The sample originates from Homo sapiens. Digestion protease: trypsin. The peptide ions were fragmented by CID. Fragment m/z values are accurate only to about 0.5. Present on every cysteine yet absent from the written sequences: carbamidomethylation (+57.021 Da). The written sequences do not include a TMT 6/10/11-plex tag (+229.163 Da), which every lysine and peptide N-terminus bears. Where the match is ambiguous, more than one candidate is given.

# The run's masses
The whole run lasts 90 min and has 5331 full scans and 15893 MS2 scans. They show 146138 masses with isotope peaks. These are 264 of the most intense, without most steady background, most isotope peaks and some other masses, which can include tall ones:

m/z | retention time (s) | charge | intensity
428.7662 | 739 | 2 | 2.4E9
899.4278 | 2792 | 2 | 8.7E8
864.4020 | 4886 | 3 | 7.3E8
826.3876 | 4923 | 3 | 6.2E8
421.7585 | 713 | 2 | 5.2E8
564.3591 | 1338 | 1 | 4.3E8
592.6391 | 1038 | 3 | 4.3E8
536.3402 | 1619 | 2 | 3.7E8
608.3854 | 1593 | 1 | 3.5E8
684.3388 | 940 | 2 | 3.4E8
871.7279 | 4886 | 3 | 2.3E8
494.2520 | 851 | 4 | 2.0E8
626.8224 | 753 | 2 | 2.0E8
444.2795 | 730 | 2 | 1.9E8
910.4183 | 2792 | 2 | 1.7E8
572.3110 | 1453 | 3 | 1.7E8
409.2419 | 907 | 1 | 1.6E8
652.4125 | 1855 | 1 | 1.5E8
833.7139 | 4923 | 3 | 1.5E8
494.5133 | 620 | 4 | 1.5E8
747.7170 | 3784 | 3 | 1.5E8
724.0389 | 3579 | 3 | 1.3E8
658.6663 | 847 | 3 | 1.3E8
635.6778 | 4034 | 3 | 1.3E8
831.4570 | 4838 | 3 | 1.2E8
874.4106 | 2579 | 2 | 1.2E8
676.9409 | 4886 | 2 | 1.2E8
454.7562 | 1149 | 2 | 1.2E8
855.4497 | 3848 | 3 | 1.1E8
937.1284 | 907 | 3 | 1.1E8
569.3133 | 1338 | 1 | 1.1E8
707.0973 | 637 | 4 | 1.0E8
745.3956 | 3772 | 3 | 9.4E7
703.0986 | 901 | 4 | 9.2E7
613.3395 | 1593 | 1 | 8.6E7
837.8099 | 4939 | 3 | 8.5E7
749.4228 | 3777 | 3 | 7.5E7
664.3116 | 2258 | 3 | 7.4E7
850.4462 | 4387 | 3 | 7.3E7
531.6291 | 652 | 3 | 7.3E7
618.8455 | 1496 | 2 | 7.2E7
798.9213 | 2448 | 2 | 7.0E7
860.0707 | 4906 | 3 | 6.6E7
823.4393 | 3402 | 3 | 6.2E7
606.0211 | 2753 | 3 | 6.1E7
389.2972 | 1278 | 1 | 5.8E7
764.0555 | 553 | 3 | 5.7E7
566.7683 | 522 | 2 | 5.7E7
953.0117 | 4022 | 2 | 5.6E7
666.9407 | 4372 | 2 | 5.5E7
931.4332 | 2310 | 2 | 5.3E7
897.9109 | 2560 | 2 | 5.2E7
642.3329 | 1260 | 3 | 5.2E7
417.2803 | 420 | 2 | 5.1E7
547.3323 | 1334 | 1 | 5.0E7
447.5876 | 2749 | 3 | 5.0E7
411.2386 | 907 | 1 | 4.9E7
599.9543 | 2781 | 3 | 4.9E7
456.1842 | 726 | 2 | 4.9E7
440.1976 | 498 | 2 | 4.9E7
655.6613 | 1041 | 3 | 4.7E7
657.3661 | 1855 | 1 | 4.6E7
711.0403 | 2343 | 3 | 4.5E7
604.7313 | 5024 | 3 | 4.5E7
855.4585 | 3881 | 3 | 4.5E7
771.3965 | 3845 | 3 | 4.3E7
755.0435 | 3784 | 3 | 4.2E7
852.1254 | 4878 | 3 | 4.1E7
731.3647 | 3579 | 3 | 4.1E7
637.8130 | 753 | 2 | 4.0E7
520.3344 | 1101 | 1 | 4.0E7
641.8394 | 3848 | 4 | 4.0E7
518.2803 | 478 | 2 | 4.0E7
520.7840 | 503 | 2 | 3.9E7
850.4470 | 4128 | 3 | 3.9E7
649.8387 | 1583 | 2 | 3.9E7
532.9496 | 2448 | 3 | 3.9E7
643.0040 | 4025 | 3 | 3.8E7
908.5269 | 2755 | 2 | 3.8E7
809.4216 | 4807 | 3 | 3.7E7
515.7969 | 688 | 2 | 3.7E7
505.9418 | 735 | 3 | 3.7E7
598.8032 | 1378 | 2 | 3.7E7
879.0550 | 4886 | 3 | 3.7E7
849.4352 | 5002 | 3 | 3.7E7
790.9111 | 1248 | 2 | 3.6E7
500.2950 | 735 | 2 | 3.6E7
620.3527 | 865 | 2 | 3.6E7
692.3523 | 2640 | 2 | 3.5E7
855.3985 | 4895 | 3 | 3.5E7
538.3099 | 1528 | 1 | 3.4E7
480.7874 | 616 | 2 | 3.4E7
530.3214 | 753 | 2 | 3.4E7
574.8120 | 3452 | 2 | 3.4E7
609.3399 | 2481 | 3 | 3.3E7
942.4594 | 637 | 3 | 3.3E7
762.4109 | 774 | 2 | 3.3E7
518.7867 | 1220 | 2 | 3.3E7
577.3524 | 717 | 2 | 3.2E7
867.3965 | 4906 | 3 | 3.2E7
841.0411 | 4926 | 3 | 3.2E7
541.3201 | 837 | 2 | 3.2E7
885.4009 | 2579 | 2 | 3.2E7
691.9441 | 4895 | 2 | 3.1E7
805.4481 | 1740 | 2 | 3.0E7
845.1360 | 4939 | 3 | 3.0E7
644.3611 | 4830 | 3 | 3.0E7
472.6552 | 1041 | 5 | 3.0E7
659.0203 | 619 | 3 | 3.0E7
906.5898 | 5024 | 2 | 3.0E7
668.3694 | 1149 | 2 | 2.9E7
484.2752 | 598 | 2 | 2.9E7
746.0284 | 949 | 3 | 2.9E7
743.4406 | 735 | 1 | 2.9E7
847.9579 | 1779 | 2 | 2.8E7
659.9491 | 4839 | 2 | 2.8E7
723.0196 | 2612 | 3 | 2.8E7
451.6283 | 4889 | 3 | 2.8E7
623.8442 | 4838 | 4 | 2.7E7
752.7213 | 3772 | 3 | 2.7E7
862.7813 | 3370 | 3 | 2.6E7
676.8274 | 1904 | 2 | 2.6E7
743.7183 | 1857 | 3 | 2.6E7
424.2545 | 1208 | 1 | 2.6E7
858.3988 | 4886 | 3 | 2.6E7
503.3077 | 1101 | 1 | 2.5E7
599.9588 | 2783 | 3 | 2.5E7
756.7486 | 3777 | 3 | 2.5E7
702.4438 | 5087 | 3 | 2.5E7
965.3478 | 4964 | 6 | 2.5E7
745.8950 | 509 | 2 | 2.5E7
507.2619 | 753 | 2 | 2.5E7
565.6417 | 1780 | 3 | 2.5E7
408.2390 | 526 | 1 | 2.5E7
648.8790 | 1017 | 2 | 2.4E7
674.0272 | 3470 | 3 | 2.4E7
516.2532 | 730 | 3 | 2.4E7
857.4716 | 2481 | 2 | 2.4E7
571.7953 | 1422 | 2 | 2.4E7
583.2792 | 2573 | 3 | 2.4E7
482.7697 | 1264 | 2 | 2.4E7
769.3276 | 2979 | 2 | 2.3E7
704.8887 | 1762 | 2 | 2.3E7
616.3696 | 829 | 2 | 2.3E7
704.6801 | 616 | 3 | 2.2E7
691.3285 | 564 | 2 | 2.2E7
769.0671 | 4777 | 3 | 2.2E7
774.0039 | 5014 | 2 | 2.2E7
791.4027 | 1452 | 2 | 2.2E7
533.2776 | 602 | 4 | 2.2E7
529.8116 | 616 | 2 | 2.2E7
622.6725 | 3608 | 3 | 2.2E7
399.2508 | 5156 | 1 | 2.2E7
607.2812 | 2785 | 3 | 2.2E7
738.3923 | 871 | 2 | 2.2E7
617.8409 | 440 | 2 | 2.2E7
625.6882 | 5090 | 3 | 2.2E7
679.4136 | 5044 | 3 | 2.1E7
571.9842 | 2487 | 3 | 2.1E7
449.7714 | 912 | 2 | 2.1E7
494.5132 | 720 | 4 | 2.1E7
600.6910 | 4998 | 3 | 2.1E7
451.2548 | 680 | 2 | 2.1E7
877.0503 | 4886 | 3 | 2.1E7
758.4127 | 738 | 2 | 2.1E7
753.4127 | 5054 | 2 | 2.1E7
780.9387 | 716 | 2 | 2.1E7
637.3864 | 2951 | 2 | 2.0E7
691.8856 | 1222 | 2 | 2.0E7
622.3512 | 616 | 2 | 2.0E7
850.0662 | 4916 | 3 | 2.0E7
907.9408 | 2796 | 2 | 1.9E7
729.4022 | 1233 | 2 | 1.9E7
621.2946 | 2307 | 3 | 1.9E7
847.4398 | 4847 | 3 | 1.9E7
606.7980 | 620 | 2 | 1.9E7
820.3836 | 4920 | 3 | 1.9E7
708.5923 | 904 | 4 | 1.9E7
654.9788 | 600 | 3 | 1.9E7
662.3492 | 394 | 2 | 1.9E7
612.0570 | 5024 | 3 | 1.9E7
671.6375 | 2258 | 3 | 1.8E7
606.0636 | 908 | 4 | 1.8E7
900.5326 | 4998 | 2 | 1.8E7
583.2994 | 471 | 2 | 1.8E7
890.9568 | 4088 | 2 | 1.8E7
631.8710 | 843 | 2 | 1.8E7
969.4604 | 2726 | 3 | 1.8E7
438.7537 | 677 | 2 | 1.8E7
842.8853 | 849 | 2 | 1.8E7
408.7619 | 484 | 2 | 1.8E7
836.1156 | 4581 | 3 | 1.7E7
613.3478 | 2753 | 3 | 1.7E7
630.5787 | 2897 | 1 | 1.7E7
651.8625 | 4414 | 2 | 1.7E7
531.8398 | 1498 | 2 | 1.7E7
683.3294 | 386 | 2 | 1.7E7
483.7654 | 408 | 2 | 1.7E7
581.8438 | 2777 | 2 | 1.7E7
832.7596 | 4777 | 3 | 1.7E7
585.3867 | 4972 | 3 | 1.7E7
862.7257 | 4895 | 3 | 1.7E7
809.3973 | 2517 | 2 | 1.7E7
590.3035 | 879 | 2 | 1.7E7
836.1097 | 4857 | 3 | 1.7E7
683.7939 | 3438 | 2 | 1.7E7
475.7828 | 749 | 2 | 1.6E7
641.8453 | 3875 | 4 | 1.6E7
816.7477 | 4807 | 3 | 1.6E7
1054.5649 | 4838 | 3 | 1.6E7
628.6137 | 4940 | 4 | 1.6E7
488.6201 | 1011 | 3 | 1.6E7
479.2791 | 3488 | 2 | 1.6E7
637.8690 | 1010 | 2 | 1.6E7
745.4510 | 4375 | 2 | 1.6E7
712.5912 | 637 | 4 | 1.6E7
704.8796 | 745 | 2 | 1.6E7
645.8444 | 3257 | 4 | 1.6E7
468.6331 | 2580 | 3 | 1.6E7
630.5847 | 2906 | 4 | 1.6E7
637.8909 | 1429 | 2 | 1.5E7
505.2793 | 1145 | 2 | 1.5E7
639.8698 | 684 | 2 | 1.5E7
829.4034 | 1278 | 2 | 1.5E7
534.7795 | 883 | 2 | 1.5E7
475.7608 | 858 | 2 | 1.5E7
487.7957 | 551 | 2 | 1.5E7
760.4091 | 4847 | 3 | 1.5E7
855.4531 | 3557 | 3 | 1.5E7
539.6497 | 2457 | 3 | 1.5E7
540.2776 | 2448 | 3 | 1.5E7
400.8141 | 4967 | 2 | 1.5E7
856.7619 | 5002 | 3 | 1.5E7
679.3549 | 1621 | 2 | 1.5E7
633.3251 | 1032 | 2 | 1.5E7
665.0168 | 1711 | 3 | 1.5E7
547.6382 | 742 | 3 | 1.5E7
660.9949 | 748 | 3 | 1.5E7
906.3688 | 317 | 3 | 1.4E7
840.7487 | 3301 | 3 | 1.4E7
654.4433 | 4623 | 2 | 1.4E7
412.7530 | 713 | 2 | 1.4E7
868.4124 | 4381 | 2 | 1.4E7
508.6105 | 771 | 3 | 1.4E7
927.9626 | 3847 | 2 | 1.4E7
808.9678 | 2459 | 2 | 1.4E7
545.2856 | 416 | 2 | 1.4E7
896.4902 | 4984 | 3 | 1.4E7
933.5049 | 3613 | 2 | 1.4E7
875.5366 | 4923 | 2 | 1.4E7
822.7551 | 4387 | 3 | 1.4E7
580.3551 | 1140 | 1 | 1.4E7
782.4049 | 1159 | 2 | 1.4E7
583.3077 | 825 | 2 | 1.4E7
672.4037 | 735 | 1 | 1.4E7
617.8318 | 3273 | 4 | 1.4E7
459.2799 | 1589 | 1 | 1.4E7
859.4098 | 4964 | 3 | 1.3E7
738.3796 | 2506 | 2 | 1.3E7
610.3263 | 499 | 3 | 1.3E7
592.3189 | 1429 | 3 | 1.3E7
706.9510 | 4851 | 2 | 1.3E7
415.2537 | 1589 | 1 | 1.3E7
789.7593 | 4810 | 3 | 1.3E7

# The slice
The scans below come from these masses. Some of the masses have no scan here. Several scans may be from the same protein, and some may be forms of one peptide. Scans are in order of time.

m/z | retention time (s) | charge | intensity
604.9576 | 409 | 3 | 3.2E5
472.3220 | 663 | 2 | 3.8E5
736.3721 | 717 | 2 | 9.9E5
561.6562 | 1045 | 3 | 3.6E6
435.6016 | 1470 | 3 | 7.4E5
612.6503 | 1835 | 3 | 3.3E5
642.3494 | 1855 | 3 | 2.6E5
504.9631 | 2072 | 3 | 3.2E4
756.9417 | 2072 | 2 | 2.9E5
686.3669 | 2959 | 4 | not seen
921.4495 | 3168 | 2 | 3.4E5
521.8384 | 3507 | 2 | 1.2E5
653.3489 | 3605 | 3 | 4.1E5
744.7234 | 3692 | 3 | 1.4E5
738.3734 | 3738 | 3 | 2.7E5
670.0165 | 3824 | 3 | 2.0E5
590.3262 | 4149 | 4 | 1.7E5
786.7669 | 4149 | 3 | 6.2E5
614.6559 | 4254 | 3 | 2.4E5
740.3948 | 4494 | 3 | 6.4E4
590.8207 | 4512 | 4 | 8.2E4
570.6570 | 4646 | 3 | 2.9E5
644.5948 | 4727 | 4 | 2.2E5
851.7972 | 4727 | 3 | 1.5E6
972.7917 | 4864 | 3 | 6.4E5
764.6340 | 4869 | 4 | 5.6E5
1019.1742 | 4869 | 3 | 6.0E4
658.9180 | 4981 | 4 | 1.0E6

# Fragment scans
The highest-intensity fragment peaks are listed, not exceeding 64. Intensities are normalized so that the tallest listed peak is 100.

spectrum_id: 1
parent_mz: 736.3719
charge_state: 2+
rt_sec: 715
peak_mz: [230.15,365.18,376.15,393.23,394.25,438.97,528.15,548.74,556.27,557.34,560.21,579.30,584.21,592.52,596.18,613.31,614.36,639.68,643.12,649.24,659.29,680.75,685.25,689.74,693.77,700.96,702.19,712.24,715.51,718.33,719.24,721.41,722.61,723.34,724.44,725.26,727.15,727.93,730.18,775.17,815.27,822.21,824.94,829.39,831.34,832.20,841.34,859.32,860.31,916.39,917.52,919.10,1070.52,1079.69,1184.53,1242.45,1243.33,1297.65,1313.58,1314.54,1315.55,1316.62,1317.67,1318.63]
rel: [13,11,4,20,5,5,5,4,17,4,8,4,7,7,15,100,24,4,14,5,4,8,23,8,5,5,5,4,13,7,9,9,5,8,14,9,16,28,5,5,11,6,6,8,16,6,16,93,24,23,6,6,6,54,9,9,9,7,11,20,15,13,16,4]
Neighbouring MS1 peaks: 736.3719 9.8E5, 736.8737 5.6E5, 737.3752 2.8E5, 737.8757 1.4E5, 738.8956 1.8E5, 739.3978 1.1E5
Peak annotations: y5 = 613.31; y7 = 829.39; y8 = 916.39; y9 = 1079.69; b1 = 393.23; b2 = 556.27; b5 = 859.32; b7 = 1070.52; b8 = 1184.53; b9 = 1297.65; y6-18 = 724.44; b4-18 = 712.24; b5-18 = 841.34; a1 = 365.18; a2 = 528.15; a5 = 831.34; p-18^2 = 727.15; b1 13C = 394.25; b2 13C = 557.34; y5 13C = 614.36; b5 13C = 860.31; y8 13C = 917.52
Sequence: YYSSEPNNLR, probability 0.99
From: Band 4.1-like protein 4B (EPB41L4B, Q9H329)

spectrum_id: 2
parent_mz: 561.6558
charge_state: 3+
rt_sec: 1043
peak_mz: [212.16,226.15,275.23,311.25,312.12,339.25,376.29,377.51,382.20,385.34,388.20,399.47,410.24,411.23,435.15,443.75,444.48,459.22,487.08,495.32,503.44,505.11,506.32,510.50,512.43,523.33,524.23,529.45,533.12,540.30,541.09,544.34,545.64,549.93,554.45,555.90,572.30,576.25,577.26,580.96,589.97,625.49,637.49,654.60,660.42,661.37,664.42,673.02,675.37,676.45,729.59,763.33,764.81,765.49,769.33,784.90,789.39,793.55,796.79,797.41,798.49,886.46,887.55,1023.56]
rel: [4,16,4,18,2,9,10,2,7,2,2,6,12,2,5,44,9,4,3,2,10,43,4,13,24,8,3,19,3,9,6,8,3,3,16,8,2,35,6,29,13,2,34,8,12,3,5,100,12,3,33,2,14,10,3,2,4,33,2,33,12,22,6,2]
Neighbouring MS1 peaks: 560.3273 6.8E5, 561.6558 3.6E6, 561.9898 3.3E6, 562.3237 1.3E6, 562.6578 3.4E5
Peak annotations: y1 = 376.29; y2 = 505.11; y3 = 576.25; y4^2 = 339.25; b8^2 = 554.45; b9^2 = 589.97; y4-17 = 660.42; y7-18^2 = 512.43; b2-18 = 382.20; b9-18^2 = 580.96; p-18^3 = 555.90; y3 13C = 577.26; y4-17 13C = 661.37
Sequence: LGLERADTAEK with a sodium ion in place of a proton (+21.982 Da) (unlocalised), probability 0.90
From: Secernin-3 (SCRN3, Q0VDG4)

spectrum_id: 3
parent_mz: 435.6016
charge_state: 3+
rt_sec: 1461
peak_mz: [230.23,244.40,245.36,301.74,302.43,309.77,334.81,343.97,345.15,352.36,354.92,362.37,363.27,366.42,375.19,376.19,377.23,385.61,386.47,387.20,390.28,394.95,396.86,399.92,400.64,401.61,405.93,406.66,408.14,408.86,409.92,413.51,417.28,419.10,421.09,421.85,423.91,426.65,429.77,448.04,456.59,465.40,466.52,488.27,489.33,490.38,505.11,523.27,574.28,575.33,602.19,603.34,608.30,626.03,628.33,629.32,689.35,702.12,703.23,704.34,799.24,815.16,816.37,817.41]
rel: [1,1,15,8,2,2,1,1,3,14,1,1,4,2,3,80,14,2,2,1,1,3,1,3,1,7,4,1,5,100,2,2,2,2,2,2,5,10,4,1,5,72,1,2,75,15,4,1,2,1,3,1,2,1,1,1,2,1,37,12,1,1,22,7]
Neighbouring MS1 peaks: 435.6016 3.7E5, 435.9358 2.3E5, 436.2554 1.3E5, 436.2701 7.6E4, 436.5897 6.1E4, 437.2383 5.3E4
Peak annotations: y1 = 376.19; y2 = 489.33; y2^2 = 245.36; y3^2 = 301.74; b3 = 574.28; b4 = 703.23; b4^2 = 352.36; b5 = 816.37; b5^2 = 408.86; b6^2 = 465.40; y1 13C = 377.23; y2 13C = 490.38; b3 13C = 575.33; b4 13C = 704.34; b5 13C = 817.41
Sequence: ETNELLK, probability 0.60; other, probability 0.40
From: Syntaxin-12 (STX12, Q86Y82), if the peptide is right

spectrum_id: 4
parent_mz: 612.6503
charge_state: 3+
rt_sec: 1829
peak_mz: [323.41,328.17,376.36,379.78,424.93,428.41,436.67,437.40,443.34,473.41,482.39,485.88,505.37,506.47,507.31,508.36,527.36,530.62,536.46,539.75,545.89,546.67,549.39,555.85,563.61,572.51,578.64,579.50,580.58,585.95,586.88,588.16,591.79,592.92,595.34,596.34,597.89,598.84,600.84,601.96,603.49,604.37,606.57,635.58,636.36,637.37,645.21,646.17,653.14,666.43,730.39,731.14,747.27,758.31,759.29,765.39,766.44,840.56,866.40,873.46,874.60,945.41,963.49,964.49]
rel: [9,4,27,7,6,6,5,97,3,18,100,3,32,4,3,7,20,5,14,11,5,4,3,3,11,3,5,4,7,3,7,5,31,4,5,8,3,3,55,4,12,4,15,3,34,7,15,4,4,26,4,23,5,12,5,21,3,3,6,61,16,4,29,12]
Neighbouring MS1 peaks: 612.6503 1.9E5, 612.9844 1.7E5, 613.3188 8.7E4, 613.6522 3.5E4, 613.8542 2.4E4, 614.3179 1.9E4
Peak annotations: y1 = 376.36; y2 = 505.37; y3 = 636.36; y4 = 765.39; y5 = 866.40; y6 = 963.49; y6^2 = 482.39; y7^2 = 539.75; y8^2 = 596.34; b2 = 508.36; b3 = 645.21; b3^2 = 323.41; b4 = 758.31; b5 = 873.46; b5^2 = 437.40; b6^2 = 485.88; b7^2 = 536.46; b8^2 = 600.84; b9^2 = 666.43; b10^2 = 731.14; y6-18^2 = 473.41; b7-18^2 = 527.36; b8-18^2 = 591.79; y2 13C = 506.47; y3 13C = 637.37; b3 13C = 646.17; b4 13C = 759.29; y4 13C = 766.44; b5 13C = 874.60; y6 13C = 964.49
Sequence: YDHLDPTEMEK, probability 0.99
From: Heat shock 70 kDa protein 4L (HSPA4L, O95757)

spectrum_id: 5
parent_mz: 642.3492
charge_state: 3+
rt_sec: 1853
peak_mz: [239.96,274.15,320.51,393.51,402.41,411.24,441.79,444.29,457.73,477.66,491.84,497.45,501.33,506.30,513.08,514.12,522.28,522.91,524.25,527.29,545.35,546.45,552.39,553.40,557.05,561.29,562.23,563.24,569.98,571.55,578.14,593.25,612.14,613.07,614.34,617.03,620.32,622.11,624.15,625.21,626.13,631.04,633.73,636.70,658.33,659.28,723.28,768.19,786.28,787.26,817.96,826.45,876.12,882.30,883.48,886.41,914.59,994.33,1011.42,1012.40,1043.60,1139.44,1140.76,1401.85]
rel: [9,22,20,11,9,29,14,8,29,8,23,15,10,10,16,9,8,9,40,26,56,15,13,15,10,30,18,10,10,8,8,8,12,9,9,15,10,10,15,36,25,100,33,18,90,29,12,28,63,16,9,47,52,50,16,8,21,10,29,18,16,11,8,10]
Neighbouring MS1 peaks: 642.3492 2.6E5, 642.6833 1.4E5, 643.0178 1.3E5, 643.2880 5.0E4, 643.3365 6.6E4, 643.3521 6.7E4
Peak annotations: y2 = 274.15; y3 = 411.24; y4 = 524.25; y6 = 768.19; y7 = 882.30; y7^2 = 441.79; y8 = 1011.42; y9 = 1139.44; b2 = 444.29; b3 = 545.35; b4 = 658.33; b5 = 786.28; b6 = 914.59; b7 = 1043.60; b7^2 = 522.28; b12^2 = 826.45; b13^2 = 876.12; y9-18^2 = 561.29; y10-18^2 = 625.21; b3-18 = 527.29; b8-17 = 1140.76; a6 = 886.41; y8^2 or y4-18 = 506.30; b3 13C = 546.45; b4 13C = 659.28; b5 13C = 787.26; y7 13C = 883.48; y8 13C = 1012.40
Sequence: ITTLQQENEDLHVR, probability 0.99
From: Coiled-coil domain-containing protein 69 (CCDC69, A6NI79)

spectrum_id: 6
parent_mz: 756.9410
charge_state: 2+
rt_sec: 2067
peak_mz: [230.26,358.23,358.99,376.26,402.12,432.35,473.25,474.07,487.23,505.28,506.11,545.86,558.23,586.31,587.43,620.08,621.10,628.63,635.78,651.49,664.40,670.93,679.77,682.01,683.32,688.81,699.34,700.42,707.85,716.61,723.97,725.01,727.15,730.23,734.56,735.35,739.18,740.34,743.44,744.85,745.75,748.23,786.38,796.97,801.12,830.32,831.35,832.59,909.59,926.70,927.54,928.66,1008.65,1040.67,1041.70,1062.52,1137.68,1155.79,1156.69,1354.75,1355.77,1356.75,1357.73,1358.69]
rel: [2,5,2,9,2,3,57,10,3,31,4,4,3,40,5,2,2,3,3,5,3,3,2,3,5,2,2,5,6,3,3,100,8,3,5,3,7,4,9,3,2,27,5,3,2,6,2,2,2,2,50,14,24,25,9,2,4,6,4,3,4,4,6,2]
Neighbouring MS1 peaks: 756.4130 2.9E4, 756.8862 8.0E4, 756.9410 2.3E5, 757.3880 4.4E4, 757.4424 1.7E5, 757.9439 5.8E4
Peak annotations: y1 = 376.26; y2 = 505.28; y6 = 927.54; y7 = 1040.67; b2 = 473.25; b3 = 586.31; b4 = 683.32; b7 = 1008.65; y2-18 = 487.23; y6-18 = 909.59; p-18^2 = 748.23; b2 13C = 474.07; y2 13C = 506.11; b3 13C = 587.43; y6 13C = 928.66; y7 13C = 1041.70
Sequence: QDLPPLDEK, probability 0.99
From: Heat shock 70 kDa protein 4L (HSPA4L, O95757)

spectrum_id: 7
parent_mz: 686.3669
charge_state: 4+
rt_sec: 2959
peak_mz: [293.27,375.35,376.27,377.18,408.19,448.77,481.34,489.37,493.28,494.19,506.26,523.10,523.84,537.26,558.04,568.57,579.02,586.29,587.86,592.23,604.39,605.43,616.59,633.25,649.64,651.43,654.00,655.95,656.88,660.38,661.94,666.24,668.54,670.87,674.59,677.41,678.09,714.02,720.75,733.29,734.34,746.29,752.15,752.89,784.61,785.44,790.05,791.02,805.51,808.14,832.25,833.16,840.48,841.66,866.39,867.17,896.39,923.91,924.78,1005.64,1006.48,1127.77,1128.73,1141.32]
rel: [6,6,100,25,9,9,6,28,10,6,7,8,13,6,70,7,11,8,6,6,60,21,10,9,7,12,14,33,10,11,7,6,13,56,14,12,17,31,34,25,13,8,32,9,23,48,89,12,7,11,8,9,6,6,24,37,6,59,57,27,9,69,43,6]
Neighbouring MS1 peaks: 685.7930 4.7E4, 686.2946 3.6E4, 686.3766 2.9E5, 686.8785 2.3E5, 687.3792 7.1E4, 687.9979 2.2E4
Peak annotations: y1 = 376.27; y2 = 489.37; y3 = 604.39; y4 = 733.29; y5 = 896.39; y5^2 = 448.77; y6^2 = 506.26; y7^2 = 587.86; b5^2 = 493.28; b6^2 = 558.04; b8^2 = 655.95; b9^2 = 720.75; b11^2 = 866.39; b12^2 = 923.91; b13^2 = 1005.64; b15^2 = 1127.77; y3-18 = 586.29; a2 = 674.59; y1 13C = 377.18; y3 13C = 605.43; y4 13C = 734.34
Sequence: DKPSVEPVEEYDYEDLK, probability 0.99
From: HBS1-like protein (HBS1L, Q9Y450)

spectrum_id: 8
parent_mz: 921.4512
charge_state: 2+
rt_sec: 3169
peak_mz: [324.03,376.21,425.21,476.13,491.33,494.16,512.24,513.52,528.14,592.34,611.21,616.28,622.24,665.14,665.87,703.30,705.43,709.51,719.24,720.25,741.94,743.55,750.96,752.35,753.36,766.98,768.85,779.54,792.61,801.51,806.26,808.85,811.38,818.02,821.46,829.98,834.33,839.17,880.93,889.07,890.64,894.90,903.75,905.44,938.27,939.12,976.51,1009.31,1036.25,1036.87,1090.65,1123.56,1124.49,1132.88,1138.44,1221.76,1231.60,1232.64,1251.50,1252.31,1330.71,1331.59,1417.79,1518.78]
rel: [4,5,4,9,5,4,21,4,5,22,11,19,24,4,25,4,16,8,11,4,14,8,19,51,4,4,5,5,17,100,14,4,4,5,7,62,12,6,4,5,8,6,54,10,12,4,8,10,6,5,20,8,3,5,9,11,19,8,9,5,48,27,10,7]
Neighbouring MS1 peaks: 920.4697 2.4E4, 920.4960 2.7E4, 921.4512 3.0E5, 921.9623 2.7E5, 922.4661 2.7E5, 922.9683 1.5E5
Peak annotations: y3 = 324.03; y4 = 425.21; y5 = 512.24; y6 = 611.21; y11 = 1123.56; b4 = 719.24; b5 = 806.26; b6 = 903.75; b9 = 1231.60; b10 = 1330.71; b11 = 1417.79; b12 = 1518.78; y5-18 = 494.16; b4 13C = 720.25; y11 13C = 1124.49; b9 13C = 1232.64; b10 13C = 1331.59
Sequence: LCSESPDNVVSTTGF, probability 0.99
From: ADP-ribosylation factor-like protein 15 (ARL15, Q9NXU5)

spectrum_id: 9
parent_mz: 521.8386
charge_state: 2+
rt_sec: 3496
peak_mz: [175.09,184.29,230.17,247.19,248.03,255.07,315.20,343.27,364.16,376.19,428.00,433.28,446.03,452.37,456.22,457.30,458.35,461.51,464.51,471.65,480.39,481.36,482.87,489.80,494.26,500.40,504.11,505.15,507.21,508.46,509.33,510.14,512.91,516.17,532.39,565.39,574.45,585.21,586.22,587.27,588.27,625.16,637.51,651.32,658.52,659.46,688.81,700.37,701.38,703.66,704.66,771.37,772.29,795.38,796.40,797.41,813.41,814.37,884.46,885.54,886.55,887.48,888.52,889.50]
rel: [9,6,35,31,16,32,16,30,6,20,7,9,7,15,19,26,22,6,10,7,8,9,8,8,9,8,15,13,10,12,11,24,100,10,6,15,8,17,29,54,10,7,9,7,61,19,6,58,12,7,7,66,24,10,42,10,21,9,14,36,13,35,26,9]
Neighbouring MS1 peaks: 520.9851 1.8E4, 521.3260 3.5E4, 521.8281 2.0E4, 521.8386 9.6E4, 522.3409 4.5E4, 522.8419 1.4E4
Peak annotations: y1 = 175.09; y6 = 700.37; b1 = 343.27; b4 = 658.52; b5 = 771.37; a1 = 315.20; y4 or b2 = 456.22; y5 or b3 = 587.27; p-18^2 = 512.91; b4 13C = 659.46; y6 13C = 701.38; b5 13C = 772.29
Sequence: LLMALPR, probability 0.95
From: Protein scribble homolog (SCRIB, Q14160)

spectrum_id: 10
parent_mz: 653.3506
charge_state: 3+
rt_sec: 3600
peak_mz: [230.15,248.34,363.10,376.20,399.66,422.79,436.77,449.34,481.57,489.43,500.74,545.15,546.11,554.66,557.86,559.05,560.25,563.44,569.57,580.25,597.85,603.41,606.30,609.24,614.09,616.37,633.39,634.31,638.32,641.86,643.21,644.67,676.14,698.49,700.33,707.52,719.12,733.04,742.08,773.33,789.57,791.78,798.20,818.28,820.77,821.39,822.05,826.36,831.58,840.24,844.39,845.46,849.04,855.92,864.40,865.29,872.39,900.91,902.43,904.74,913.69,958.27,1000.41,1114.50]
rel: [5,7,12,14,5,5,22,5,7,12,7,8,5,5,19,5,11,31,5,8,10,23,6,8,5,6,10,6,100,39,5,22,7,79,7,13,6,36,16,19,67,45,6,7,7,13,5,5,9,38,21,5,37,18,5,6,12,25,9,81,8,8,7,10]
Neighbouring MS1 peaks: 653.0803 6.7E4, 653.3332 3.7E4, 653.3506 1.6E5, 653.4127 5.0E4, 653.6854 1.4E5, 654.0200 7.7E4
Peak annotations: y3 = 363.10; y5 = 563.44; y8 = 844.39; b5 = 773.33; b6 = 872.39; b6^2 = 436.77; b7 = 1000.41; b8 = 1114.50; b8^2 = 557.86; b9^2 = 606.30; b10^2 = 641.86; b11^2 = 698.49; b12^2 = 742.08; b14^2 = 849.04; b15^2 = 913.69; y5-18 = 545.15; y8-18 = 826.36; b12-18^2 = 733.04; b13-18^2 = 789.57; b14-18^2 = 840.24; b15-18^2 = 904.74; y8 13C = 845.46
Sequence: VELSDVQNPAISITEN, probability 0.90
From: Very-long-chain (3R)-3-hydroxyacyl-CoA dehydratase 3 (HACD3, Q9P035)

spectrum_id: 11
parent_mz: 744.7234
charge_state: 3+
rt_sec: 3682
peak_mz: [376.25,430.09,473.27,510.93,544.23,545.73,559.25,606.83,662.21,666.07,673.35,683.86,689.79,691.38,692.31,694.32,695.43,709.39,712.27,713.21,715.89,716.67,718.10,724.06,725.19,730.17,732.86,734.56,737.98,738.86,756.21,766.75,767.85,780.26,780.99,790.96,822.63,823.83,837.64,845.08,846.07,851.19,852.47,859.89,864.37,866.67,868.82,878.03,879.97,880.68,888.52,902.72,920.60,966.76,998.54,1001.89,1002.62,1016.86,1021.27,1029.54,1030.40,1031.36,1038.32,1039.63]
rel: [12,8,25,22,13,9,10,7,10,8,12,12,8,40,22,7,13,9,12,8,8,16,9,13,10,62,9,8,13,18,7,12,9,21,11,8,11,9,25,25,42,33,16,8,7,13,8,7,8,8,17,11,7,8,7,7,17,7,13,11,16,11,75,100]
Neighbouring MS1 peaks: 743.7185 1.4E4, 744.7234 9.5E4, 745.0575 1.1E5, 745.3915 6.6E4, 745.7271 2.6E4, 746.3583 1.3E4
Peak annotations: none
Sequence: unidentified

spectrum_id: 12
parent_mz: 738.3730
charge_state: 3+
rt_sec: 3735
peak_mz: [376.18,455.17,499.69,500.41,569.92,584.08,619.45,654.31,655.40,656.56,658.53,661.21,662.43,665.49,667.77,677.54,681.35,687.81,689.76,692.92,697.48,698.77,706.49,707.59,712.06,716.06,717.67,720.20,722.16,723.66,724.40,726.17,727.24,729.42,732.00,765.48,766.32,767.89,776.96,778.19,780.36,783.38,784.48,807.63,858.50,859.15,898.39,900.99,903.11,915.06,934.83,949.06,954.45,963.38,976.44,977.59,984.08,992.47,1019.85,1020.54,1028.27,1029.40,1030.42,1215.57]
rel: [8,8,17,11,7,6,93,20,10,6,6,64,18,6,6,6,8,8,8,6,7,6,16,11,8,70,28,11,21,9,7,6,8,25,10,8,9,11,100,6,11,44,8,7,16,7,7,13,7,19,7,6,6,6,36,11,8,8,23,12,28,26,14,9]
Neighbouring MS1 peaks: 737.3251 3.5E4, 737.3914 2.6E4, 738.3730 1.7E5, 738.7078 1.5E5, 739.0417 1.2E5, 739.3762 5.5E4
Peak annotations: y6 = 654.31; y7 = 783.38; y10^2 = 569.92; y11^2 = 619.45; y13^2 = 720.20; y14^2 = 776.96; y16^2 = 898.39; y17^2 = 949.06; b4 = 661.21; b7 = 976.44; b11^2 = 716.06; b12^2 = 780.36; b14^2 = 858.50; b15^2 = 915.06; b16^2 = 963.38; b17^2 = 1019.85; y7-18 = 765.48; y7-17 = 766.32; y14-18^2 = 767.89; b16-18^2 = 954.45; y6 13C = 655.40; y7 13C = 784.48; b7 13C = 977.59
Sequence: STQDLSDVSMDEVGIPLR with a sodium ion in place of a proton (+21.982 Da) (unlocalised), probability 0.40; other, probability 0.60
From: Sorbin and SH3 domain-containing protein 1 (SORBS1, Q9BX66), if the peptide is right

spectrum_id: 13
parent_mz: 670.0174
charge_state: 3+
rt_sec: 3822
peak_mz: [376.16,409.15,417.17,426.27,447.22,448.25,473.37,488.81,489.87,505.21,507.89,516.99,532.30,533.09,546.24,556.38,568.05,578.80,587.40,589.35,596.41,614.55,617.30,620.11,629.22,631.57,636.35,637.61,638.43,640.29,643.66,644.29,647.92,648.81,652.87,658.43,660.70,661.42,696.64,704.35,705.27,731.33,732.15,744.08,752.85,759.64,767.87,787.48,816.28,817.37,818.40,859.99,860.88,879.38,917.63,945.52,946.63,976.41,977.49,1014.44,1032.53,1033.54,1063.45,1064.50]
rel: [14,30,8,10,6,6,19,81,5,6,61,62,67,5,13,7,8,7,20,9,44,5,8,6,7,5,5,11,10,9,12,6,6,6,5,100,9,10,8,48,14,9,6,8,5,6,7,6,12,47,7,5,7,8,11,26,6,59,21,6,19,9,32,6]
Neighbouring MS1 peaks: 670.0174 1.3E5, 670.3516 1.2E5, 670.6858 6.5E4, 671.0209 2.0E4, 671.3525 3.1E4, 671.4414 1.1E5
Peak annotations: y3 = 417.17; y4 = 546.24; y5 = 617.30; y7 = 879.38; y8 = 976.41; y8^2 = 488.81; y9 = 1063.45; y9^2 = 532.30; y10^2 = 596.41; y11^2 = 652.87; b2 = 426.27; b3 = 589.35; b4 = 704.35; b5 = 817.37; b6 = 945.52; b6^2 = 473.37; b7 = 1032.53; b7^2 = 516.99; b13^2 = 860.88; b14^2 = 917.63; y10-18^2 = 587.40; b7-18^2 = 507.89; b4 13C = 705.27; b5 13C = 818.40; b6 13C = 946.63; y8 13C = 977.49; b7 13C = 1033.54; y9 13C = 1064.50
Sequence: PVYDIQSPDFAEELR, probability 0.99
From: Protein scribble homolog (SCRIB, Q14160)

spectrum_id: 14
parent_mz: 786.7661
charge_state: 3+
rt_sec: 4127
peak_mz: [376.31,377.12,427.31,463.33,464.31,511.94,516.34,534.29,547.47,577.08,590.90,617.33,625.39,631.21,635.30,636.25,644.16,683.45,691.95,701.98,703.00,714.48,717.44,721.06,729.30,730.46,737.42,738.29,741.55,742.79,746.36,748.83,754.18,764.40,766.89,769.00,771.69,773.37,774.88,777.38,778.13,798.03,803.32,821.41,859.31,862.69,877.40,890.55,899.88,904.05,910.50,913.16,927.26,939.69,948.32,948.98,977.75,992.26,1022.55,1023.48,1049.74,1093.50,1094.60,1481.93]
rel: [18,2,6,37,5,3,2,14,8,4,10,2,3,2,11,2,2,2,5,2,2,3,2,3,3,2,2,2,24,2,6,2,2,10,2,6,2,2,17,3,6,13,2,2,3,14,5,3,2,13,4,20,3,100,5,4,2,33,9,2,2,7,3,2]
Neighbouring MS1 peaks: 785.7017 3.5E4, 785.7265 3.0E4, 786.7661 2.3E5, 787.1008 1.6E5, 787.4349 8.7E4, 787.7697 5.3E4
Peak annotations: y1 = 376.31; y2 = 463.33; y3 = 534.29; y4 = 635.30; y5 = 764.40; y6 = 877.40; y16^2 = 939.69; b8 = 1022.55; b9 = 1093.50; b9^2 = 547.47; b10^2 = 590.90; b12^2 = 691.95; b13^2 = 741.55; b14^2 = 798.03; b15^2 = 862.69; b16^2 = 913.16; b18^2 = 992.26; y3-18 = 516.34; y4-18 = 617.33; y5-18 = 746.36; b16-18^2 = 904.05; y1 13C = 377.12; y2 13C = 464.31; y4 13C = 636.25; b8 13C = 1023.48; b9 13C = 1094.60
Sequence: GPPIEDAIASSDVLETASK, probability 0.99
From: HBS1-like protein (HBS1L, Q9Y450)

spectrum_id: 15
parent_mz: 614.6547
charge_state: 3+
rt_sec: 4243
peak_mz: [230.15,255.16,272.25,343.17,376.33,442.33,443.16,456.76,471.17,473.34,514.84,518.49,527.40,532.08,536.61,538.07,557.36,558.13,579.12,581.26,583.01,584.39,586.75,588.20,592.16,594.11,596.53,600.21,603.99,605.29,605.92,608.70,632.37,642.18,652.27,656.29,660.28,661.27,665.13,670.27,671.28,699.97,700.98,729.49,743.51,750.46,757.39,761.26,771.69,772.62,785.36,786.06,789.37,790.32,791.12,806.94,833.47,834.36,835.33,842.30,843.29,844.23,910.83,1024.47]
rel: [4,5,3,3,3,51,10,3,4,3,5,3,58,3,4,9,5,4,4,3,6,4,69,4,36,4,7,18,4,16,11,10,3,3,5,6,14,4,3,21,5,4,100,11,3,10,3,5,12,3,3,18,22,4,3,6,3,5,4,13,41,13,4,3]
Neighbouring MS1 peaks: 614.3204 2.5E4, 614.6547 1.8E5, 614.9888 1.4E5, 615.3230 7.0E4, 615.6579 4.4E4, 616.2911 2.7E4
Peak annotations: y4 = 442.33; y5 = 557.36; y6 = 670.27; y9^2 = 527.40; y10^2 = 592.16; y11^2 = 656.29; y13^2 = 750.46; b1 = 343.17; b4 = 660.28; b5 = 789.37; b8^2 = 586.75; b10^2 = 700.98; b11^2 = 729.49; b12^2 = 786.06; b13^2 = 834.36; y6-18 = 652.27; p-18^3 = 608.70; y4 13C = 443.16; b4 13C = 661.27; y6 13C = 671.28
Sequence: LTSEEVFDLDGIPR, carrying a sodium ion in place of a proton (+21.982 Da) at an undetermined site, probability 0.90
From: Serine/threonine-protein phosphatase 2B catalytic subunit beta isoform (PPP3CB, P16298)

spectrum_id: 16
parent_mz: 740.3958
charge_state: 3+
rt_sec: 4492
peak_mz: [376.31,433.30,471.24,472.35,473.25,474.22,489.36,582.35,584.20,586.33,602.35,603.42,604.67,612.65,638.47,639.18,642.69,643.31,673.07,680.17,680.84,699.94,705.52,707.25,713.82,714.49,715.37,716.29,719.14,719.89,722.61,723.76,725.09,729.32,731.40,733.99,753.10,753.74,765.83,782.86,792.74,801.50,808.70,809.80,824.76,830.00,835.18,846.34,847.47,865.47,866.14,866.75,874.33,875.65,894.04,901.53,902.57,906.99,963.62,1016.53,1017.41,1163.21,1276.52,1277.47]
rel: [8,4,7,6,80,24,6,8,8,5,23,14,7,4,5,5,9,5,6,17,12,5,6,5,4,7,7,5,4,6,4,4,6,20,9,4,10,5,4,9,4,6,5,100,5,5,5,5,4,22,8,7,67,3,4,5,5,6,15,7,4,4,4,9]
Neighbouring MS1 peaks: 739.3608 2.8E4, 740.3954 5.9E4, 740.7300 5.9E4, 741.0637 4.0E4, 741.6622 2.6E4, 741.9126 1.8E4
Peak annotations: y1 = 376.31; y2 = 473.25; y3 = 602.35; b4 = 731.40; b6 = 901.53; b7 = 1016.53; b8^2 = 582.35; b9 = 1276.52; b11^2 = 753.10; b12^2 = 809.80; b13^2 = 874.33; y2 13C = 474.22; b7 13C = 1017.41
Sequence: QEEDGLDFLNNLEPK, probability 0.99
From: Desmocollin-3 (DSC3, Q14574), a common contaminant

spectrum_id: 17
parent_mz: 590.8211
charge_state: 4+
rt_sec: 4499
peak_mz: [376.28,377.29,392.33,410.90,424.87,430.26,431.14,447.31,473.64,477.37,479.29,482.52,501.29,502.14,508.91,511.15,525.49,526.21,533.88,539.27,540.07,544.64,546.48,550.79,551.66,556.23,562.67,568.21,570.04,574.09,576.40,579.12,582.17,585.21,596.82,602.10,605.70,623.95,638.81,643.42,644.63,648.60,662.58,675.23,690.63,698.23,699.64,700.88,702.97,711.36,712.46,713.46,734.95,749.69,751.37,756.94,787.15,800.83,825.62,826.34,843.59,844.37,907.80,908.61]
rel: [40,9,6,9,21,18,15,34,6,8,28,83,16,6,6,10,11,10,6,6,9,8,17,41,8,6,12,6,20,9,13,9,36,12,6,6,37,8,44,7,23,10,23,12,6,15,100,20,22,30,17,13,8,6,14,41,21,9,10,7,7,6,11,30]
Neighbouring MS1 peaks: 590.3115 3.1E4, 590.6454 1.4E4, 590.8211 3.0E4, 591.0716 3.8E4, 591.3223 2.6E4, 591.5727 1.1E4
Peak annotations: none
Sequence: no confident match

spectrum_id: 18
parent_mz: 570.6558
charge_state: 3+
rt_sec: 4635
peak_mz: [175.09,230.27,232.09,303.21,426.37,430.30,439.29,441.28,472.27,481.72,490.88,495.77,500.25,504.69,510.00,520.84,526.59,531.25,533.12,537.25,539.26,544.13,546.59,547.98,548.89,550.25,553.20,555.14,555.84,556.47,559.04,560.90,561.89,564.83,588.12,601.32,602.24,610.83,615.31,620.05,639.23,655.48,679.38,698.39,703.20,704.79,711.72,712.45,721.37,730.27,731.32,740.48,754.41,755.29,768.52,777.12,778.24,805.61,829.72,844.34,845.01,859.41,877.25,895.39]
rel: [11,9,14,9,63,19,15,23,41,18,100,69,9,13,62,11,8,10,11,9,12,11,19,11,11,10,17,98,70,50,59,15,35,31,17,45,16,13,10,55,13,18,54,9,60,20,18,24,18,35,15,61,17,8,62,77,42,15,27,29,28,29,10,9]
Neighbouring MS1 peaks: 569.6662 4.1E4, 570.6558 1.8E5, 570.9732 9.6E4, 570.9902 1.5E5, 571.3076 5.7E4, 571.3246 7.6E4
Peak annotations: y1 = 175.09; y5 = 615.31; y7 = 829.72; y8^2 = 490.88; y9^2 = 555.14; y10^2 = 620.05; b2 = 472.27; b3 = 601.32; b4 = 730.27; b9^2 = 655.48; b11^2 = 768.52; p-18^3 = 564.83; b3 13C = 602.24; b4 13C = 731.32
Sequence: IEEEELTLTILR, carrying a sodium ion in place of a proton (+21.982 Da) at an undetermined site, probability 0.90
From: Protein scribble homolog (SCRIB, Q14160)

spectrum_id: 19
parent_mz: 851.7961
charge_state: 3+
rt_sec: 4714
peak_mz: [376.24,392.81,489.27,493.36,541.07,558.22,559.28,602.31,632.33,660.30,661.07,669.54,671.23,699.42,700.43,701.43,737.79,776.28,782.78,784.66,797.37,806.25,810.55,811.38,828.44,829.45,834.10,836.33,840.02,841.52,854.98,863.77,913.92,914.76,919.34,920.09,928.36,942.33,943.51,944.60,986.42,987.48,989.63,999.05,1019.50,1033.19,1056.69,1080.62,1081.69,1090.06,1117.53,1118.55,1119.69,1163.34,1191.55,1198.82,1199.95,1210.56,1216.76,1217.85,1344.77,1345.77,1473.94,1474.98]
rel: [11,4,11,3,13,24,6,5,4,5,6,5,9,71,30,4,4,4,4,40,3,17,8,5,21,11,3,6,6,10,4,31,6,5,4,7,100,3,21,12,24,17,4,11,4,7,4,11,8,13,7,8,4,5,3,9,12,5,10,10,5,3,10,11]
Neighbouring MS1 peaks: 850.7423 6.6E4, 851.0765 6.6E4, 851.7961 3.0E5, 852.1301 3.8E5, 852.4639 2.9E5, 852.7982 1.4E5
Peak annotations: y1 = 376.24; y2 = 489.27; y3 = 602.31; y4 = 699.42; y5 = 828.44; y6 = 943.51; y7 = 1080.62; y9^2 = 669.54; y11^2 = 784.66; b3 = 558.22; b4 = 671.23; b7 = 986.42; b8 = 1117.53; b10 = 1344.77; b12^2 = 806.25; b13^2 = 863.77; b14^2 = 928.36; b16^2 = 1033.19; y5-18 = 810.55; y8-18 = 1191.55; y15-18^2 = 989.63; b3 13C = 559.28; y4 13C = 700.43; y5-18 13C = 811.38; y5 13C = 829.45; y6 13C = 944.60; b7 13C = 987.48; y7 13C = 1081.69; b10 13C = 1345.77
Sequence: NVDLLSDMVQEHDEPILK, probability 0.99
From: Nucleosome assembly protein 1-like 1 (NAP1L1, P55209)

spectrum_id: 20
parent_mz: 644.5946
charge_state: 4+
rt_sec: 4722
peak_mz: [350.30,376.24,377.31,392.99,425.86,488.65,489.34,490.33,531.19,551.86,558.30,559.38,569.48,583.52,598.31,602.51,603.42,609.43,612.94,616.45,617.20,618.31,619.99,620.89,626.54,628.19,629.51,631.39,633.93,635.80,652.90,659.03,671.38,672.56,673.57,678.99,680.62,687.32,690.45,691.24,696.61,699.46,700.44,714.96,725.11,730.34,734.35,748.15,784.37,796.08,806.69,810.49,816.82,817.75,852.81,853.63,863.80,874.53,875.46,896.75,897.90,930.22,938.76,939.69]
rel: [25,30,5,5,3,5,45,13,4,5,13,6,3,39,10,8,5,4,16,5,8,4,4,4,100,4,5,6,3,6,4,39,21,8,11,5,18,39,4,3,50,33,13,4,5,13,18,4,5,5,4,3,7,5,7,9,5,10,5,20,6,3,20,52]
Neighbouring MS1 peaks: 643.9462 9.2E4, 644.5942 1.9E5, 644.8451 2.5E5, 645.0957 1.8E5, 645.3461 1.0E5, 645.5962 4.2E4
Relative to scan 19, the neutral mass is about 21.98 Da heavier. Shared peaks include that scan's b3, b4, y1, y2, y3 and y4. Shifted by that mass, divided by the ion's charge: that scan's b13^2 to 874.53, y9^2 to 680.62.
Peak annotations: y1 = 376.24; y2 = 489.34; y3 = 602.51; y4 = 699.46; y4^2 = 350.30; y9^2 = 680.62; y10^2 = 730.34; y13^2 = 896.75; y13^3 = 598.31; b3 = 558.30; b4 = 671.38; b5 = 784.37; b13^2 = 874.53; b14^2 = 938.76; y5-18 = 810.49; y1 13C = 377.31; y2 13C = 490.33; b3 13C = 559.38; b4 13C = 672.56; y4 13C = 700.44
Sequence: NVDLLSDMVQEHDEPILK + a sodium ion in place of a proton (+21.982 Da) (site open), probability 0.90
From: Nucleosome assembly protein 1-like 1 (NAP1L1, P55209)

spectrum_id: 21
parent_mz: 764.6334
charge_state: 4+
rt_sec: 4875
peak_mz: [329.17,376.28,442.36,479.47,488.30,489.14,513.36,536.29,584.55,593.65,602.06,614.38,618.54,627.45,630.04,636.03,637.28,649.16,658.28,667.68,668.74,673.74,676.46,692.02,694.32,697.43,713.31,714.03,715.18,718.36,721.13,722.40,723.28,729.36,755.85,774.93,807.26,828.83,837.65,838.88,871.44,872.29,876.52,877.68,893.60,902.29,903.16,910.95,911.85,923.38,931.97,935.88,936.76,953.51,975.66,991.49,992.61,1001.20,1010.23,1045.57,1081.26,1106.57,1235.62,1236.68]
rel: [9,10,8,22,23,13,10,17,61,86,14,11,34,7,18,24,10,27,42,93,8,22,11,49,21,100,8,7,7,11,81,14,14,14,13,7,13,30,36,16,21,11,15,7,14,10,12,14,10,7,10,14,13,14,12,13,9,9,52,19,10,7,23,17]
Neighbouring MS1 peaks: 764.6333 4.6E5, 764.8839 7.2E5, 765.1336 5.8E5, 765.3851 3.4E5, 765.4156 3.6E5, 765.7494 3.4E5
Peak annotations: y1 = 376.28; y2 = 536.29; y3 = 637.28; y4 = 694.32; y7^2 = 488.30; y9^2 = 593.65; y10^2 = 658.28; y11^2 = 722.40; y13^2 = 837.65; y14^2 = 910.95; b1 = 329.17; b2 = 442.36; b3 = 513.36; b4 = 614.38; b5 = 729.36; b6 = 876.52; b7 = 991.49; b8 = 1106.57; b9 = 1235.62; b9^2 = 618.54; b10^2 = 692.02; b13^2 = 871.44; b14^2 = 935.88; y4-18 = 676.46; y11-18^2 = 713.31; y5 or b12^2 = 807.26; b6 13C = 877.68; b7 13C = 992.61; b9 13C = 1236.68
Sequence: VLATDFDDEFDDEEPLPAIGTCK, probability 0.99
From: Formin-binding protein 1 (FNBP1, Q96RU3)

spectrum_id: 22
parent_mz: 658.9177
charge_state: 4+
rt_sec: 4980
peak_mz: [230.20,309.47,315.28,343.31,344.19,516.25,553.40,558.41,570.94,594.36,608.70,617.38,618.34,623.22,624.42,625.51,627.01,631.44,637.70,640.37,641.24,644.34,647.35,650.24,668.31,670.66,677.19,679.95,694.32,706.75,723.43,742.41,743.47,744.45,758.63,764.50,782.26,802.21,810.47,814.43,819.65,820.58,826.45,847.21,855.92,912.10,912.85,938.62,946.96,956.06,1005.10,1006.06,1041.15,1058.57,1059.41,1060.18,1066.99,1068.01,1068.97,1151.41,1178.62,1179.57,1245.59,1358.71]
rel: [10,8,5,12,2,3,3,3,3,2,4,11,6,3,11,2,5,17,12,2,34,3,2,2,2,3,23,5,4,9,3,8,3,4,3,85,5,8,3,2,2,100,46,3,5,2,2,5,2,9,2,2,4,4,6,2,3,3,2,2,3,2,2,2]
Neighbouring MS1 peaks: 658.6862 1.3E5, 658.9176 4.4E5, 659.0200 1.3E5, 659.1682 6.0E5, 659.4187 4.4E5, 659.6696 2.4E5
Peak annotations: y4 = 516.25; y6 = 742.41; y11^2 = 677.19; y14^2 = 956.06; y14^3 = 637.70; y18^3 = 764.50; b1 = 343.31; b3 = 553.40; b4 = 624.42; b5 = 723.43; b6 = 810.47; b8^2 = 641.24; b15^2 = 1059.41; b15^3 = 706.75; b18^3 = 820.58; a1 = 315.28; b13^3 or y14-18^3 = 631.44; b4 13C = 625.51; y6 13C = 743.47
Sequence: LPLAVSLKPPFLRPELLDR, probability 0.99
From: Palmitoyltransferase ZDHHC8 (ZDHHC8, Q9ULC8)

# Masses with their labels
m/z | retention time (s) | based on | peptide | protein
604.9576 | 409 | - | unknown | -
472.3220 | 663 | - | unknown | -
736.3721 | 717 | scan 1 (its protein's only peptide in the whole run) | YYSSEPNNLR | EPB41L4B (rests on one peptide)
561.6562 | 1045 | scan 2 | LGLERADTAEK with a sodium ion in place of a proton (+21.982 Da) (unlocalised) | SCRN3
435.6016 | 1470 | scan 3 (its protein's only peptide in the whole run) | ETNELLK (uncertain) | STX12, if the peptide is right (rests on one peptide)
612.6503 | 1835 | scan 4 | YDHLDPTEMEK | HSPA4L
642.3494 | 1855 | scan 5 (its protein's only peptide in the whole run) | ITTLQQENEDLHVR | CCDC69 (rests on one peptide)
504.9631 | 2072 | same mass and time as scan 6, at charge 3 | QDLPPLDEK | HSPA4L
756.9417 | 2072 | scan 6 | QDLPPLDEK | HSPA4L
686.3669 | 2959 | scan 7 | DKPSVEPVEEYDYEDLK | HBS1L
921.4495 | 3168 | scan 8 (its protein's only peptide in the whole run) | LCSESPDNVVSTTGF | ARL15 (rests on one peptide)
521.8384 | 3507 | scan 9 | LLMALPR | SCRIB
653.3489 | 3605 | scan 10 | VELSDVQNPAISITEN | HACD3
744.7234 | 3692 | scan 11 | unknown | -
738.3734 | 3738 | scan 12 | STQDLSDVSMDEVGIPLR with a sodium ion in place of a proton (+21.982 Da) (unlocalised) (only a guess) | SORBS1, if the peptide is right
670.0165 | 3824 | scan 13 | PVYDIQSPDFAEELR | SCRIB
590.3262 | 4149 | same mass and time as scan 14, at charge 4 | GPPIEDAIASSDVLETASK | HBS1L
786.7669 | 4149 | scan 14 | GPPIEDAIASSDVLETASK | HBS1L
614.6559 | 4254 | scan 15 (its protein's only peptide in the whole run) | LTSEEVFDLDGIPR, carrying a sodium ion in place of a proton (+21.982 Da) at an undetermined site | PPP3CB (rests on one peptide)
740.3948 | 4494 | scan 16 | QEEDGLDFLNNLEPK | DSC3, a contaminant
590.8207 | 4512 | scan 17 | unknown | -
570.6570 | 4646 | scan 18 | IEEEELTLTILR with a sodium ion in place of a proton (+21.982 Da); the site is not settled | SCRIB
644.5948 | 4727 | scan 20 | NVDLLSDMVQEHDEPILK + a sodium ion in place of a proton (+21.982 Da) (site open) | NAP1L1
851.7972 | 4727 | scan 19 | NVDLLSDMVQEHDEPILK | NAP1L1
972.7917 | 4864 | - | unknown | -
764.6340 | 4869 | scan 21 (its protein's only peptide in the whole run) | VLATDFDDEFDDEEPLPAIGTCK | FNBP1 (rests on one peptide)
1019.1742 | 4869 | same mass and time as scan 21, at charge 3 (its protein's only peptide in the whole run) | VLATDFDDEFDDEEPLPAIGTCK | FNBP1 (rests on one peptide)
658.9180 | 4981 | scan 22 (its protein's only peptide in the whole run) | LPLAVSLKPPFLRPELLDR | ZDHHC8 (rests on one peptide)

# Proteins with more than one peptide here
- Scans 4 and 6: 2 peptides of Heat shock 70 kDa protein 4L (HSPA4L, O95757). These scans cover residues 186-194 and 726-736 of its 839 residues.
- Scans 7 and 14: 2 peptides of HBS1-like protein (HBS1L, Q9Y450). These scans cover residues 46-62 and 196-214 of its 684 residues.
- Scans 9, 13 and 18: 3 peptides of Protein scribble homolog (SCRIB, Q14160). These scans cover residues 300-306, 722-733 and 1585-1599 of its 1655 residues.